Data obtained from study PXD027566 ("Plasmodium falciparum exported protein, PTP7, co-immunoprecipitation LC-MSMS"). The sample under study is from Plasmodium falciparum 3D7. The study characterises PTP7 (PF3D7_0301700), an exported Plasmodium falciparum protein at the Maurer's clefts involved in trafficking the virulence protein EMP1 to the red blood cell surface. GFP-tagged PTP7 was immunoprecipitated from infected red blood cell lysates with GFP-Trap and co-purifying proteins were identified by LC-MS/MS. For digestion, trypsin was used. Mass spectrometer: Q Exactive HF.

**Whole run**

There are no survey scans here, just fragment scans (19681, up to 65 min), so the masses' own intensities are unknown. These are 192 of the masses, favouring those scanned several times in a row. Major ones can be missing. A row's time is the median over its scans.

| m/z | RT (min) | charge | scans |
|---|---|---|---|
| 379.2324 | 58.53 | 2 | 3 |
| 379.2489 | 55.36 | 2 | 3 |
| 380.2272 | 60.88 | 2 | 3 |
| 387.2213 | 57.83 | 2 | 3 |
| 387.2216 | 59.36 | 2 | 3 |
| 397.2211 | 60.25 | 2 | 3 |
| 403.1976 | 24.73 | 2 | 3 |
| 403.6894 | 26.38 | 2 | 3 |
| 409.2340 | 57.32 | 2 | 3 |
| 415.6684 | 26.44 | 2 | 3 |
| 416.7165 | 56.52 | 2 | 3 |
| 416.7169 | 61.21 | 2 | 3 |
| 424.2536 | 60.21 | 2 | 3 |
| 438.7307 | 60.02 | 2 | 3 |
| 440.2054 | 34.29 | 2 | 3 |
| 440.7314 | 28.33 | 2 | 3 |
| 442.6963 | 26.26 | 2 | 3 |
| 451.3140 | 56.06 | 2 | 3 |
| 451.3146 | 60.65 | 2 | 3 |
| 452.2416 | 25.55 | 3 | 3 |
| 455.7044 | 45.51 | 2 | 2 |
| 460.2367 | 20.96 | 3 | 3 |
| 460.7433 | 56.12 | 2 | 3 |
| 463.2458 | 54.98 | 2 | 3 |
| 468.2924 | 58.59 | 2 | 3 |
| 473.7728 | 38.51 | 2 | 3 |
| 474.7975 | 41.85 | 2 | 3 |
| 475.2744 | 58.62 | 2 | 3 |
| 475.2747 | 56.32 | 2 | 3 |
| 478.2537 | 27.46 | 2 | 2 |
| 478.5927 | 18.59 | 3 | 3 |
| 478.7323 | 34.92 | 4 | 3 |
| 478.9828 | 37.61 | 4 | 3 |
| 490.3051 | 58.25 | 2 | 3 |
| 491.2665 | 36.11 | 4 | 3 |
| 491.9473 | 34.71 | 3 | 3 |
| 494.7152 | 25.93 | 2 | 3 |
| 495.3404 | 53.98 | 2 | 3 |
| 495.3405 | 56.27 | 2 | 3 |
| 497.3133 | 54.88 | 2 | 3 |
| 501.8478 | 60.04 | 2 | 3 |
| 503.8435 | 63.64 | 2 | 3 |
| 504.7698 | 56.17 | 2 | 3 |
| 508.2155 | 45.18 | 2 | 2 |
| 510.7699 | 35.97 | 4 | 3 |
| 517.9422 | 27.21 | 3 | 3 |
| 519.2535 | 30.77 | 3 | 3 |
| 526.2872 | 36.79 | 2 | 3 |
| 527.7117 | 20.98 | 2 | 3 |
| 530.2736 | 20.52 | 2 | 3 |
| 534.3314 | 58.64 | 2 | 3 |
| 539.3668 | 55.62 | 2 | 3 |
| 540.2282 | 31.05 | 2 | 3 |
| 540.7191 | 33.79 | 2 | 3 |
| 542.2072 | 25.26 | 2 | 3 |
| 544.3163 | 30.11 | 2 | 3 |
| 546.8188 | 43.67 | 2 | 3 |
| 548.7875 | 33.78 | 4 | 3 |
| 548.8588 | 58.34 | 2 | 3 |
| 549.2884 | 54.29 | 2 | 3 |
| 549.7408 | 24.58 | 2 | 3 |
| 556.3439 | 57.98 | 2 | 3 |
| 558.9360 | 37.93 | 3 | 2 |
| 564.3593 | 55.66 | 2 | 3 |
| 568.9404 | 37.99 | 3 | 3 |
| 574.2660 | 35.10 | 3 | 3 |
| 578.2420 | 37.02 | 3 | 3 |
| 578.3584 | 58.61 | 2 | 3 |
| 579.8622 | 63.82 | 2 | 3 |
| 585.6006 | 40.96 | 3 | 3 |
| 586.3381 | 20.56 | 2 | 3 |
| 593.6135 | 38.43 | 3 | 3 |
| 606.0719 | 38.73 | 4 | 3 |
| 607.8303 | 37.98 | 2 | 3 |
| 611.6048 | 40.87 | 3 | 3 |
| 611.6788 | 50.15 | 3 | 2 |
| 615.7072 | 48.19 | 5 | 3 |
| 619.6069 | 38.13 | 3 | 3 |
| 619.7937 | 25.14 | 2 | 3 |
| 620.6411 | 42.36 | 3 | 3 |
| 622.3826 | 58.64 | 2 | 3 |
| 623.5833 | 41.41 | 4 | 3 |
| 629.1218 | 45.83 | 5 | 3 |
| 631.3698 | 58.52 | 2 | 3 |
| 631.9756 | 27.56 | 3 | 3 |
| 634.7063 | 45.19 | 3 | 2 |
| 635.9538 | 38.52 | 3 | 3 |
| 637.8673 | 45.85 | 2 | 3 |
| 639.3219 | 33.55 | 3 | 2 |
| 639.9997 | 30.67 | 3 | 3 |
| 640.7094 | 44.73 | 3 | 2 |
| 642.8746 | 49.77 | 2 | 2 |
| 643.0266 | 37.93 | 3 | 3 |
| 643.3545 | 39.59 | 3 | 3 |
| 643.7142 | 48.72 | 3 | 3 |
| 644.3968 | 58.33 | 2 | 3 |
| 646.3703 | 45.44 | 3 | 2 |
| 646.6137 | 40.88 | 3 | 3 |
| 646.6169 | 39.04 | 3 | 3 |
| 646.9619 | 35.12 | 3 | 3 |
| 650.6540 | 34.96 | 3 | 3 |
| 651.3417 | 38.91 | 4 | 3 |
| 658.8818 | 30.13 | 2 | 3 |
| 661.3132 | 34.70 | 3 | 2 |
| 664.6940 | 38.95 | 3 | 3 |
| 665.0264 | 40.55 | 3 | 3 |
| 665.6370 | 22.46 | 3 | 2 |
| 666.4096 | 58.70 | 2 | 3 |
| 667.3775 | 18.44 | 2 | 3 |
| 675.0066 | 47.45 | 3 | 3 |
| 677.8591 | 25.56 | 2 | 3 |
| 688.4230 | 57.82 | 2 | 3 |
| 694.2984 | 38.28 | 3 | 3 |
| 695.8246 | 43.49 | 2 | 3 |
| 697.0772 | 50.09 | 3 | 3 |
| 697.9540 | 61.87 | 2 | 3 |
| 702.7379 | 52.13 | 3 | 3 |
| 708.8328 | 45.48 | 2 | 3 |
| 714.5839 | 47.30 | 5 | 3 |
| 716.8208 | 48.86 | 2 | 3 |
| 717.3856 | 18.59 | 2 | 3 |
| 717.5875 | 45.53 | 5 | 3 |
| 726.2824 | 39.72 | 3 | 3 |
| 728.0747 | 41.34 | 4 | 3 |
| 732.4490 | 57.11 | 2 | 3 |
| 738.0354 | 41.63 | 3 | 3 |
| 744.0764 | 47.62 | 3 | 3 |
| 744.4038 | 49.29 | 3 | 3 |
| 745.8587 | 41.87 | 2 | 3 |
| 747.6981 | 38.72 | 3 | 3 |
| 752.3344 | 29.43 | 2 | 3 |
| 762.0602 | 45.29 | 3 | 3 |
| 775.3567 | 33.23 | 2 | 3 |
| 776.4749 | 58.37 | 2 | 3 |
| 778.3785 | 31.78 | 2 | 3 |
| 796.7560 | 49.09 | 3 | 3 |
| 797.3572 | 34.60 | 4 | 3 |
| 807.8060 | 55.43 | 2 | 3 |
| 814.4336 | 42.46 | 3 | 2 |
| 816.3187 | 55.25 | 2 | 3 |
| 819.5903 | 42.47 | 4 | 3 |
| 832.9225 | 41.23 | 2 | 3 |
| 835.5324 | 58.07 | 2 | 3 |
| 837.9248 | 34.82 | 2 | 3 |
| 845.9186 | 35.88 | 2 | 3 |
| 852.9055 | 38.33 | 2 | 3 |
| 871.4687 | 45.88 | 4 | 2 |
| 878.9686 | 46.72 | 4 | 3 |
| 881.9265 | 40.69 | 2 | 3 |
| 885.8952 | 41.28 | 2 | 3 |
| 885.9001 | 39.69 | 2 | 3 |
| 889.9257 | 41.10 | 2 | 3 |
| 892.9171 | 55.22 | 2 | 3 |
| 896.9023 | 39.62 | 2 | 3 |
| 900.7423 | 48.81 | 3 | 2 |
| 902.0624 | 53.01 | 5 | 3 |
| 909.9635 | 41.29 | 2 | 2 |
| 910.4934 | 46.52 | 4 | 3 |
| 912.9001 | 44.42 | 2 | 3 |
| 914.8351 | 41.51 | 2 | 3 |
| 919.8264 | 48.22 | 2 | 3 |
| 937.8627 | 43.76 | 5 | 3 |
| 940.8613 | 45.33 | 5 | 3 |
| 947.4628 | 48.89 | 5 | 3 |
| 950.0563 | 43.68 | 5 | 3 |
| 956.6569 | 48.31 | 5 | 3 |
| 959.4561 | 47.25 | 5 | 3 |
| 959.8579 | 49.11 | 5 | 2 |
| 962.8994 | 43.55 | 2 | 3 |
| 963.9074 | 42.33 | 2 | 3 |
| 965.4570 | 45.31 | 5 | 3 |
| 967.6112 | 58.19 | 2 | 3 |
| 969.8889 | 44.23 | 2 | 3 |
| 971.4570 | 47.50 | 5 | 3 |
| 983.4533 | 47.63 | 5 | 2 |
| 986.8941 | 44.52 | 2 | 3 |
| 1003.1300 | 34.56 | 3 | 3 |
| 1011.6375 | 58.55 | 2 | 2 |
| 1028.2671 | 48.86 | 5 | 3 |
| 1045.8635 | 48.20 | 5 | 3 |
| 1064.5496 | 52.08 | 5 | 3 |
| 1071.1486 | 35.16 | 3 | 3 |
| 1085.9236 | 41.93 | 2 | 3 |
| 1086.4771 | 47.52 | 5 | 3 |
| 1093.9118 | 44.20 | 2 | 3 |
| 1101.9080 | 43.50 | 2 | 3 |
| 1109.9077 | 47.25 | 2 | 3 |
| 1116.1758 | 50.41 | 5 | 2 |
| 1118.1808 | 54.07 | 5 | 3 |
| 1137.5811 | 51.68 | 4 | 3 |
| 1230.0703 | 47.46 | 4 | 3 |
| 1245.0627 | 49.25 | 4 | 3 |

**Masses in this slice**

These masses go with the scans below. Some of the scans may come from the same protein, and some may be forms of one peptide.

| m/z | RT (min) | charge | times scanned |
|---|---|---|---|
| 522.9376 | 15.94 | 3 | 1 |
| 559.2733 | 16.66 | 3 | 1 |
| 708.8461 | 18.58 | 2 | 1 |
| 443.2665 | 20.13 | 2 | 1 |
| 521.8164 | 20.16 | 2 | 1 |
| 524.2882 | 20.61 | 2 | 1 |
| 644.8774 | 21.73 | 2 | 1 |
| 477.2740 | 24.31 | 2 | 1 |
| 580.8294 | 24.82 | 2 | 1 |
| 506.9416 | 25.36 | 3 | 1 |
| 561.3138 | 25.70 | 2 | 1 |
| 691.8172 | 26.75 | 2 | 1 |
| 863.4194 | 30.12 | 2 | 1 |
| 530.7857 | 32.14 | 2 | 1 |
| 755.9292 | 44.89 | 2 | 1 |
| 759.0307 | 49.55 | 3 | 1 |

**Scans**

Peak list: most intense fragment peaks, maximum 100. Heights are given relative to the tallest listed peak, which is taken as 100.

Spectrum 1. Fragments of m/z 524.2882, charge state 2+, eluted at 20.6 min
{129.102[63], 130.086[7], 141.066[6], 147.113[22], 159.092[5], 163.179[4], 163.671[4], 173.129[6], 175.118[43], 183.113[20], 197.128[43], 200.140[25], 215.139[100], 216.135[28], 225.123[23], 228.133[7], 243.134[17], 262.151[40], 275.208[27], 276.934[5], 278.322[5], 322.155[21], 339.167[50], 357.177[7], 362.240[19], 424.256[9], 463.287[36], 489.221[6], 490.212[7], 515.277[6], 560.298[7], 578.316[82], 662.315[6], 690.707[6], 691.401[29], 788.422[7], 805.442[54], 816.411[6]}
Interpreted peaks:
- 129.102: y1-H2O
- 130.086: y1-NH3
- 147.113: y1
- 200.140: internal LN-CO
- 215.139: a2
- 216.135: internal SK
- 225.123: b2-H2O
- 228.133: internal LN
- 243.134: b2
- 275.208: y2
- 339.167: b3-H2O
- 357.177: b3
- 362.240: y3
- 463.287: y4
- 515.277: prec-H2O++
- 560.298: y5-H2O
- 578.316: y5
- 691.401: y6
- 788.422: y7-NH3
- 805.442: y7
Call: ELNIDTSKK
Conf.: near certain, 99%
Source protein: protein disulfide-isomerase (PF3D7_1134100, Q8II23)

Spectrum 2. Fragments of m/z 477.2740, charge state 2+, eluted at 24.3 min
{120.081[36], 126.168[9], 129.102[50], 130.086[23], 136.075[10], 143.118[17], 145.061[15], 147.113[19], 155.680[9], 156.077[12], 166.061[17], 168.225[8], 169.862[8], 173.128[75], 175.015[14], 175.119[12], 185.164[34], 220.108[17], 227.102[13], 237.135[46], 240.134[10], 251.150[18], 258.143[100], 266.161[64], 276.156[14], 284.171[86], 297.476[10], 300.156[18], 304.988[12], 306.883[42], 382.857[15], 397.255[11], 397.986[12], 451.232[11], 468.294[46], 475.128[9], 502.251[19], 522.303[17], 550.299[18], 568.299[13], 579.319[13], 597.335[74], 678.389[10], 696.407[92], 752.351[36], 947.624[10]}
Interpreted peaks:
- 129.102: y1-H2O
- 130.086: y1-NH3
- 145.061: b2
- 147.113: y1
- 240.134: b3-H2O
- 251.150: internal LH
- 258.143: b3
- 266.161: y2-H2O
- 284.171: y2
- 300.156: internal VEA
- 397.255: y3
- 451.232: internal EALH
- 468.294: y4
- 579.319: y5-H2O
- 597.335: y5
- 678.389: y6-H2O
- 696.407: y6
Call: SGIVEALHK
Conf.: near certain, 99%
Source protein: Translocon component PTEX88 (PF3D7_1105600, Q8IIU7)

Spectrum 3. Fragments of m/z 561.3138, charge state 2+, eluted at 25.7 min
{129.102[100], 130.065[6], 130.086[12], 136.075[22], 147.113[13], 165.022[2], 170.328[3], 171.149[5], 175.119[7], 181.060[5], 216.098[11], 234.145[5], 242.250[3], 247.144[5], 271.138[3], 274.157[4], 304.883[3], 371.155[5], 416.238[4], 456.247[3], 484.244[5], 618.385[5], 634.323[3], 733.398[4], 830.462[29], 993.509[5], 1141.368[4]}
Interpreted peaks:
- 129.102: y1-H2O
- 130.086: y1-NH3
- 136.075: Imm-Y
- 147.113: y1
- 234.145: y2
- 274.157: b2-H2O
- 371.155: internal PDSA
- 484.244: internal PDSAL
- 618.385: y6
- 733.398: y7
- 830.462: y8
- 993.509: y9
Call: KYPDSALLSK
Conf.: near certain, 99%
Source protein: Translocon component PTEX88 (PF3D7_1105600, Q8IIU7)

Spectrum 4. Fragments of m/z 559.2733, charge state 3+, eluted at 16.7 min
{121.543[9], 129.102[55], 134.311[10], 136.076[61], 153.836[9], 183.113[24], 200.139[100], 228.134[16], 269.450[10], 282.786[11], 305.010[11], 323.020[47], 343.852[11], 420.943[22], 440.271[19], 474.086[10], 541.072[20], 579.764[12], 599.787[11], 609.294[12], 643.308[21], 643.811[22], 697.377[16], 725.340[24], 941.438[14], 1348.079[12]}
Interpreted peaks:
- 129.102: y1-H2O
- 136.076: Imm-Y
- 200.139: a2
- 228.134: b2
- 440.271: y3
- 599.787: y9++
- 643.308: y10++
- 643.811: y10++ isotope
- 697.377: y5
- 941.438: y7
Call: NLYSEKEDQEHRK
Conf.: near certain, 99%
Source protein: 2-oxoisovalerate dehydrogenase subunit alpha (PF3D7_1312600, Q8IEJ6)

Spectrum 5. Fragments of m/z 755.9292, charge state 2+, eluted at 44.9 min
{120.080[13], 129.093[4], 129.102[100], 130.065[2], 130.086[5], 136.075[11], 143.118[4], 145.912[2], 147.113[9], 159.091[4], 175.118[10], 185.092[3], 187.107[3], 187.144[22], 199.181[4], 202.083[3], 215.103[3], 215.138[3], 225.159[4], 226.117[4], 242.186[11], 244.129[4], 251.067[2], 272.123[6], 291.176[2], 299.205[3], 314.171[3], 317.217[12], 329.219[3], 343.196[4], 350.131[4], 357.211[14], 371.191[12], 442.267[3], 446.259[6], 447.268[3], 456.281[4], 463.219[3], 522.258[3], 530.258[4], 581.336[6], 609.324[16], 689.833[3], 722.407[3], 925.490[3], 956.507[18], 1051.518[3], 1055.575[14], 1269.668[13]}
Interpreted peaks:
- 120.080: Imm-F
- 129.102: y1-H2O
- 130.086: y1-NH3
- 136.075: Imm-Y
- 147.113: y1
- 225.159: b2-NH3
- 242.186: b2
- 299.205: y3-H2O
- 314.171: internal DVV
- 317.217: y3
- 329.219: a3
- 343.196: internal KDV
- 350.131: internal YEG
- 357.211: b3
- 442.267: internal KDVV
- 446.259: y4
- 456.281: b4
- 463.219: internal IYEG
- 609.324: y5
- 722.407: y6
- 956.507: y8
- 1055.575: y9
- 1269.668: y11
Call: IKDVVSFIYEGIK
Conf.: near certain, 99%
Source protein: protein disulfide-isomerase (PF3D7_1134100, Q8II23)

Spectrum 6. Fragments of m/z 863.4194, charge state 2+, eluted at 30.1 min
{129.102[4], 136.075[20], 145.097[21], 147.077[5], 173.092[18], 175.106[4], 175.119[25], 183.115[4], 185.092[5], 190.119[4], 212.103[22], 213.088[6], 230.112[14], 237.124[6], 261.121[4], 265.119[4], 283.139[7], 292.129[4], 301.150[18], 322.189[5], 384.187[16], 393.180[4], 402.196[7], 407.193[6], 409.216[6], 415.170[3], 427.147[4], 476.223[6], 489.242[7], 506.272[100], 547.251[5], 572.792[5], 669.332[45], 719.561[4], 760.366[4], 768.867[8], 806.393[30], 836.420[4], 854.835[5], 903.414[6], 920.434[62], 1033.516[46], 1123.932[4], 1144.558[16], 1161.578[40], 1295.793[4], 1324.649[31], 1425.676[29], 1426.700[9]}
Interpreted peaks:
- 136.075: Imm-Y
- 145.097: a2
- 173.092: b2
- 175.119: y1
- 185.092: internal PS
- 212.103: internal QT-H2O
- 230.112: internal QT
- 237.124: internal TY-CO
- 261.121: internal YP
- 265.119: internal TY
- 283.139: b3-H2O
- 292.129: internal YQ
- 301.150: b3
- 322.189: y2
- 384.187: b4-H2O
- 402.196: b4
- 409.216: y3
- 415.170: internal NHY
- 489.242: y4-NH3
- 506.272: y4
- 547.251: b5-H2O
- 572.792: y9-NH3++
- 669.332: y5
- 768.867: y12-NH3++
- 806.393: b7
- 903.414: b8-NH3
- 920.434: b8
- 1033.516: y8
- 1144.558: y9-NH3
- 1161.578: y9
- 1324.649: y10
- 1425.676: y11
Call: TAQTYQINHYPSFR
Conf.: near certain, 99%
Source protein: protein disulfide-isomerase (PF3D7_1134100, Q8II23)

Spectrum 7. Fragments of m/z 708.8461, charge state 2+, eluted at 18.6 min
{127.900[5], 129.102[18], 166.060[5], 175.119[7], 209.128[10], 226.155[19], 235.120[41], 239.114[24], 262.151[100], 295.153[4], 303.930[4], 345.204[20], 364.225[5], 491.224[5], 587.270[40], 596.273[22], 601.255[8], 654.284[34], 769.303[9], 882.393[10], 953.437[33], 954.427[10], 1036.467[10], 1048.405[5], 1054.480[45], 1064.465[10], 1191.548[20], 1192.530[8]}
Interpreted peaks:
- 175.119: y1
- 209.128: b2-NH3
- 226.155: b2
- 235.120: internal PH
- 239.114: internal HT
- 262.151: y2
- 345.204: b3-H2O
- 491.224: y4
- 587.270: y10-H2O++
- 596.273: y10++
- 654.284: y5
- 769.303: y6
- 882.393: y7
- 953.437: y8
- 1036.467: y9-H2O
- 1054.480: y9
- 1191.548: y10
Call: KPHTAIDYNDSR
Conf.: near certain, 99%
Source protein: protein disulfide-isomerase (PF3D7_1134100, Q8II23)

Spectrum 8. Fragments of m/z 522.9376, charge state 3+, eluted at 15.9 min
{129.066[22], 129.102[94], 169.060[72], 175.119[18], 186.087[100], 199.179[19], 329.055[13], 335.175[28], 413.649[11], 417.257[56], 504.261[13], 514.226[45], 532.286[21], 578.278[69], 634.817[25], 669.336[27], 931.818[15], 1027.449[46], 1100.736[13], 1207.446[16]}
Interpreted peaks:
- 169.060: b2-NH3
- 175.119: y1
- 186.087: b2
- 335.175: y5++
- 417.257: y3
- 514.226: y8++
- 532.286: y4
- 578.278: y9++
- 634.817: y10++
- 669.336: y5
- 1027.449: y8
Call: GQILKDNEHDNKR
Conf.: near certain, 99%
Source protein: LITAF-like zinc finger protein, putative (PF3D7_0412000, Q9U0H0)

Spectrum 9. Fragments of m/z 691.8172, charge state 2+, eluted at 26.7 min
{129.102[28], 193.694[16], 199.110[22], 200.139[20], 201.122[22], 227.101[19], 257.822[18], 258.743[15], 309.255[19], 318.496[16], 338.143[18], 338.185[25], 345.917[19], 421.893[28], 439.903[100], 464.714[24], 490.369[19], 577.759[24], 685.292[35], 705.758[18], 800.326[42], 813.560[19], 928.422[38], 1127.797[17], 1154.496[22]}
Interpreted peaks:
- 201.122: a2
- 338.185: y2
- 464.714: y7++
- 577.759: y9++
- 685.292: y5
- 800.326: y6
- 928.422: y7
- 1154.496: y9
Call: DIPEKDMSEYR
Conf.: near certain, 99%
Source protein: Exported protein 3 (PF3D7_1024800, Q8IJF6)

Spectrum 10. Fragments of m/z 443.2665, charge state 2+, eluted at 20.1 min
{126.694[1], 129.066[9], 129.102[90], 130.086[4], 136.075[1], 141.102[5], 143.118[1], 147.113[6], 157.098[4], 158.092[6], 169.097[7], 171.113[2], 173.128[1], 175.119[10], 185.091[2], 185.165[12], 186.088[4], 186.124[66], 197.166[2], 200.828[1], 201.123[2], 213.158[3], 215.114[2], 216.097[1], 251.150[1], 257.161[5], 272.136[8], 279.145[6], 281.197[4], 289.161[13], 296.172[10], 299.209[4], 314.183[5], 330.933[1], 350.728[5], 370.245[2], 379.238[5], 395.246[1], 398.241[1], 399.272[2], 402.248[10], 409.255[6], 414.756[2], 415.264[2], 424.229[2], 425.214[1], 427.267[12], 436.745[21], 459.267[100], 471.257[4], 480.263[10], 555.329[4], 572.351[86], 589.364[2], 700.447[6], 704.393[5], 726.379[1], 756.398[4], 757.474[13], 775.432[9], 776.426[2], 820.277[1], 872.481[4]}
Interpreted peaks:
- 129.066: b2
- 143.118: internal IG-CO
- 158.092: a3
- 171.113: internal IG
- 175.119: y1
- 186.088: b3
- 186.124: internal GK
- 215.114: y2-NH3
- 257.161: internal AGK
- 272.136: y3-NH3
- 289.161: y3
- 296.172: b4-H2O
- 299.209: internal GKI
- 314.183: b4
- 350.728: y7++
- 370.245: internal AGKI
- 379.238: y8++
- 399.272: a5
- 402.248: y4
- 409.255: b5-H2O
- 414.756: y9++
- 427.267: b5
- 459.267: y5
- 555.329: y6-NH3
- 572.351: y6
- 700.447: y7
- 757.474: y8
Call: GAGKIGLGGR
Conf.: near certain, 99%

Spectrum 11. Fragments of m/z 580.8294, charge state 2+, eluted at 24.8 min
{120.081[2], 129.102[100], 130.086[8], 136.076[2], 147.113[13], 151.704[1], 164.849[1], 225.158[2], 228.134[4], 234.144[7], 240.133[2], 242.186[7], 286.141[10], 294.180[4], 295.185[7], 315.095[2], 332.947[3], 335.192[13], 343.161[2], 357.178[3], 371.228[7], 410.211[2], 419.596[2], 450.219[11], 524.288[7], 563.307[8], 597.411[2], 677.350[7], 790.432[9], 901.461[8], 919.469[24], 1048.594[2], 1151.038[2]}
Interpreted peaks:
- 129.102: y1-H2O
- 130.086: y1-NH3
- 147.113: y1
- 225.158: b2-NH3
- 228.134: internal LN
- 234.144: y2
- 242.186: b2
- 335.192: y3
- 343.161: internal NID
- 357.178: internal ELN
- 371.228: b3
- 450.219: y4
- 524.288: y9++
- 563.307: y5
- 677.350: y6
- 790.432: y7
- 901.461: y8-H2O
- 919.469: y8
Call: LKELNIDTSK
Conf.: near certain, 99%
Source protein: protein disulfide-isomerase (PF3D7_1134100, Q8II23)

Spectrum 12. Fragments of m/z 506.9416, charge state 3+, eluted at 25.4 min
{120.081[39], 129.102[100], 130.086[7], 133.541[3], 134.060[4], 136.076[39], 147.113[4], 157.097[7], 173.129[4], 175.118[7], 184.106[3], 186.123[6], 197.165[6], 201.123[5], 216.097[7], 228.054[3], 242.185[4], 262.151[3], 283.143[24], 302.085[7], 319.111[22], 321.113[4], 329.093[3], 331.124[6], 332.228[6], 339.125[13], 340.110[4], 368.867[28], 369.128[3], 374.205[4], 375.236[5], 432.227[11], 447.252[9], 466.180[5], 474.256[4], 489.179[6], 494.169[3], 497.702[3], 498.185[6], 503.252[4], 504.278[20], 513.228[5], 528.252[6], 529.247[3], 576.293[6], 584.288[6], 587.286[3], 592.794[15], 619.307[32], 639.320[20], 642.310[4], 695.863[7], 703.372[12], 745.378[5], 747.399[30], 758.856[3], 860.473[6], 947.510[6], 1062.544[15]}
Interpreted peaks:
- 175.118: y1
- 242.185: b2
- 262.151: y2
- 331.124: internal SQD
- 374.205: y6++
- 375.236: y3
- 474.256: y8++
- 504.278: y4
- 587.286: y10-NH3++
- 619.307: y5
- 639.320: y11++
- 642.310: b6-NH3
- 695.863: y12++
- 747.399: y6
- 860.473: y7
- 947.510: y8
- 1062.544: y9
Call: KISQDSIKDELSR
Conf.: near certain, 99%
Source protein: Exported protein 3 (PF3D7_1024800, Q8IJF6)

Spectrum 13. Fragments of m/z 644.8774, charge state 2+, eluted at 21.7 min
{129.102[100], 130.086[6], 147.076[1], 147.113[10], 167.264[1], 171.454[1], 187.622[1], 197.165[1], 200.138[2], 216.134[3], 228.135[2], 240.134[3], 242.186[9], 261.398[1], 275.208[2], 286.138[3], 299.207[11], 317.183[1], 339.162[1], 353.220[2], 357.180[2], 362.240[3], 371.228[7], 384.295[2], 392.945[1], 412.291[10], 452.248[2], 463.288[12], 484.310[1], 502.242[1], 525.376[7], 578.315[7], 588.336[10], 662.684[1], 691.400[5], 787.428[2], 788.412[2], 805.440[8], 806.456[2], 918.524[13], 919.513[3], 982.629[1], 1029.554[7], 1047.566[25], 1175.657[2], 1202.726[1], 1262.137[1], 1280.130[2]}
Relative to scan 11, this peptide measures about 128.10 Da heavier. Shared peaks include that scan's b2, b3 and y1. Shifted by that mass: scan 11's y2 to 362.240 (y3 here), y3 to 463.288 (y4 here), y4 to 578.315 (y5 here), y5 to 691.400 (y6 here), y6 to 805.440 (y7 here).
Interpreted peaks:
- 129.102: y1-H2O
- 130.086: y1-NH3
- 147.113: y1
- 200.138: internal LN-CO
- 216.134: internal SK
- 228.135: internal LN
- 242.186: b2
- 275.208: y2
- 317.183: internal TSK
- 353.220: b3-H2O
- 362.240: y3
- 371.228: b3
- 463.288: y4
- 484.310: b4
- 578.315: y5
- 588.336: y10++
- 691.400: y6
- 787.428: y7-H2O
- 788.412: y7-NH3
- 805.440: y7
- 918.524: y8
- 1029.554: y9-H2O
- 1047.566: y9
- 1175.657: y10
Call: LKELNIDTSKK
Conf.: near certain, 99%
Source protein: protein disulfide-isomerase (PF3D7_1134100, Q8II23)

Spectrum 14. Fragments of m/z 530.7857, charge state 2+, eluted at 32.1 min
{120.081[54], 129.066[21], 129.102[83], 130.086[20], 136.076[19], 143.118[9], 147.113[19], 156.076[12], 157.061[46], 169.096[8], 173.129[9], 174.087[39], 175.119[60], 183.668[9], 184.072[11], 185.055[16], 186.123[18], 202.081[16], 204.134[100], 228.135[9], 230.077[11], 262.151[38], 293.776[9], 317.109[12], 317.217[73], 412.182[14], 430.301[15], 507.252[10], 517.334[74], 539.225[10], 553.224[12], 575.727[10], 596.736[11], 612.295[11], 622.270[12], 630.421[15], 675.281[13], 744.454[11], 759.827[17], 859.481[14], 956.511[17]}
Interpreted peaks:
- 129.102: y1-H2O
- 130.086: y1-NH3
- 147.113: y1
- 174.087: a2
- 184.072: b2-H2O
- 185.055: b2-NH3
- 186.123: y2-H2O
- 202.081: b2
- 204.134: y2
- 228.135: internal NI
- 230.077: internal DN
- 317.109: b3
- 317.217: y3
- 430.301: y4
- 517.334: y5
- 630.421: y6
- 744.454: y7
- 859.481: y8
Call: NSDNISLLGK
Conf.: near certain, 99%
Source protein: Exported protein 3 (PF3D7_1024800, Q8IJF6)

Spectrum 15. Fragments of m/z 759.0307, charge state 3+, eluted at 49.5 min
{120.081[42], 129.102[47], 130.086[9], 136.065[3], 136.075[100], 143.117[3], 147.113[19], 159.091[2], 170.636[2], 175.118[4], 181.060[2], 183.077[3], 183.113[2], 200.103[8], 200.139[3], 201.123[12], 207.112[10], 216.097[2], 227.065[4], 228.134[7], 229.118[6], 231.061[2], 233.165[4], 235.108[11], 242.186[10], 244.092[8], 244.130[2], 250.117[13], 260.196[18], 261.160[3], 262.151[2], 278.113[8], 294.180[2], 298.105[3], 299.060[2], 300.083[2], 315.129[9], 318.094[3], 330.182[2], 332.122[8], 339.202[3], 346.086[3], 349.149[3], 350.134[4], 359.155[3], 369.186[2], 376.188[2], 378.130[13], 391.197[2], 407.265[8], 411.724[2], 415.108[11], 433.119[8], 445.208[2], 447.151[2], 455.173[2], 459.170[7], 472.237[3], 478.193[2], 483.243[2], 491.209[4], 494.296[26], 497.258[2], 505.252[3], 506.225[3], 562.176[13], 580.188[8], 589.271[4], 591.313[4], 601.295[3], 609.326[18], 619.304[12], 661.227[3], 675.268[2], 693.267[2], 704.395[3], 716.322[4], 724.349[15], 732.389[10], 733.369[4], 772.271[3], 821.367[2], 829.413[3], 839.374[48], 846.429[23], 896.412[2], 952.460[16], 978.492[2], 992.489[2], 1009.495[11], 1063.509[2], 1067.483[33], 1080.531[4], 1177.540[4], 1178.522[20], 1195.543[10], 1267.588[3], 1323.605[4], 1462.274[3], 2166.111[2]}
Interpreted peaks:
- 120.081: Imm-F
- 129.102: y1-H2O
- 130.086: y1-NH3
- 136.075: Imm-Y
- 147.113: y1
- 200.103: internal AQ
- 200.139: internal LN-CO
- 201.123: internal DI-CO
- 207.112: internal YA-CO
- 216.097: internal QD-CO
- 228.134: internal LN
- 229.118: internal DI
- 231.061: internal DD
- 233.165: internal FL-CO
- 235.108: internal YA
- 242.186: b2
- 244.092: internal QD
- 244.130: internal KD
- 250.117: internal NY-CO
- 260.196: y2
- 261.160: internal FL
- 278.113: internal NY
- 300.083: internal DDS-H2O
- 315.129: internal AQD
- 318.094: internal DDS
- 332.122: internal DSF-H2O
- 339.202: b3-H2O
- 346.086: internal DDD
- 349.149: internal NYA
- 350.134: internal DSF
- 359.155: internal KDD
- 376.188: internal DFL
- 378.130: internal DDF
- 391.197: internal LNY
- 407.265: y3
- 433.119: internal DDDS
- 459.170: internal DIDD
- 472.237: b4
- 478.193: internal YAQD
- 491.209: internal DDFL
- 494.296: y4
- 505.252: b8++
- 506.225: internal KDDF
- 589.271: y10-H2O++
- 591.313: y5-H2O
- 601.295: b5-H2O
- 609.326: y5
- 619.304: b5
- 704.395: a6
- 724.349: y6
- 732.389: b6
- 821.367: y7-H2O
- 829.413: b7-NH3
- 839.374: y7
- 846.429: b7
- 952.460: y8
- 1009.495: b8
- 1063.509: b9-NH3
- 1067.483: y9
- 1080.531: b9
- 1177.540: y10-H2O
- 1178.522: y10-NH3
- 1195.543: y10
- 1323.605: b11
Call: LKDDFLNYAQDIDDDSFIK
Conf.: near certain, 99%
Source protein: 60S ribosomal protein L6, putative (PF3D7_1338200, A0A5K1K8V8)

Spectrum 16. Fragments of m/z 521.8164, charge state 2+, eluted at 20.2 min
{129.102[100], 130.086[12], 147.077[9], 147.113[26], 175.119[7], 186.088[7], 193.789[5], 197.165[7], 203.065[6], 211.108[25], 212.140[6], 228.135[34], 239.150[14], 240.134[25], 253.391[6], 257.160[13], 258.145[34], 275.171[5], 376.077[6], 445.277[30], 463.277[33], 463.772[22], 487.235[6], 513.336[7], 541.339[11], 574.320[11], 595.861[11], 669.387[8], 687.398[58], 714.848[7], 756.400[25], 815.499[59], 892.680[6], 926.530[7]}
Interpreted peaks:
- 129.102: y1-H2O
- 130.086: y1-NH3
- 147.113: y1
- 211.108: b2-NH3
- 228.135: b2
- 257.160: y2-H2O
- 258.145: y2-NH3
- 275.171: y2
- 445.277: y4
- 463.277: y8-H2O++
- 463.772: y8-NH3++
- 574.320: y5
- 669.387: y6-H2O
- 687.398: y6
- 815.499: y7
- 926.530: y8-NH3
Call: VQKLEGIQK
Conf.: near certain, 99%
Source protein: 60S ribosomal protein L6, putative (PF3D7_1338200, A0A5K1K8V8)

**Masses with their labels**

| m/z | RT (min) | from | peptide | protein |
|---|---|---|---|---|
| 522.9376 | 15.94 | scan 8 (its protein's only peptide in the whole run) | GQILKDNEHDNKR | LITAF-like zinc finger protein, putative (Q9U0H0) (rests on one peptide) |
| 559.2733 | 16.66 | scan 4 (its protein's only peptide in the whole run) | NLYSEKEDQEHRK | 2-oxoisovalerate dehydrogenase subunit alpha (Q8IEJ6) (rests on one peptide) |
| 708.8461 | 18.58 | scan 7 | KPHTAIDYNDSR | protein disulfide-isomerase (Q8II23) |
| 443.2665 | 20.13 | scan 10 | GAGKIGLGGR | - |
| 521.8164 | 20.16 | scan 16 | VQKLEGIQK | 60S ribosomal protein L6, putative (A0A5K1K8V8) |
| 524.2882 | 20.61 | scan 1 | ELNIDTSKK | protein disulfide-isomerase (Q8II23) |
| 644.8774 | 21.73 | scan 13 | LKELNIDTSKK | protein disulfide-isomerase (Q8II23) |
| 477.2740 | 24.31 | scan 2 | SGIVEALHK | Translocon component PTEX88 (Q8IIU7) |
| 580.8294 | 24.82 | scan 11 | LKELNIDTSK | protein disulfide-isomerase (Q8II23) |
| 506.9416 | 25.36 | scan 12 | KISQDSIKDELSR | Exported protein 3 (Q8IJF6) |
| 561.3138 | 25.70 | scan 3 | KYPDSALLSK | Translocon component PTEX88 (Q8IIU7) |
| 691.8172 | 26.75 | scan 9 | DIPEKDMSEYR | Exported protein 3 (Q8IJF6) |
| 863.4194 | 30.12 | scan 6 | TAQTYQINHYPSFR | protein disulfide-isomerase (Q8II23) |
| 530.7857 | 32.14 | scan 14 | NSDNISLLGK | Exported protein 3 (Q8IJF6) |
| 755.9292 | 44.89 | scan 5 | IKDVVSFIYEGIK | protein disulfide-isomerase (Q8II23) |
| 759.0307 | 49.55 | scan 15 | LKDDFLNYAQDIDDDSFIK | 60S ribosomal protein L6, putative (A0A5K1K8V8) |

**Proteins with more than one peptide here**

- Scans 1, 5, 6, 7, 11 and 13: 6 peptides of protein disulfide-isomerase (PF3D7_1134100, Q8II23). These scans cover residues 125-137, 141-151, 231-244 and 252-263 of its 423 residues.
- Scans 2 and 3: 2 peptides of Translocon component PTEX88 (PF3D7_1105600, Q8IIU7). These scans cover residues 373-381 and 691-700 of its 777 residues.
- Scans 9, 12 and 14: 3 peptides of Exported protein 3 (PF3D7_1024800, Q8IJF6). These scans cover residues 356-365, 367-379 and 1002-1012 of its 1464 residues.
- Scans 15 and 16: 2 peptides of 60S ribosomal protein L6, putative (PF3D7_1338200, A0A5K1K8V8). These scans cover residues 120-138 and 176-184 of its 221 residues.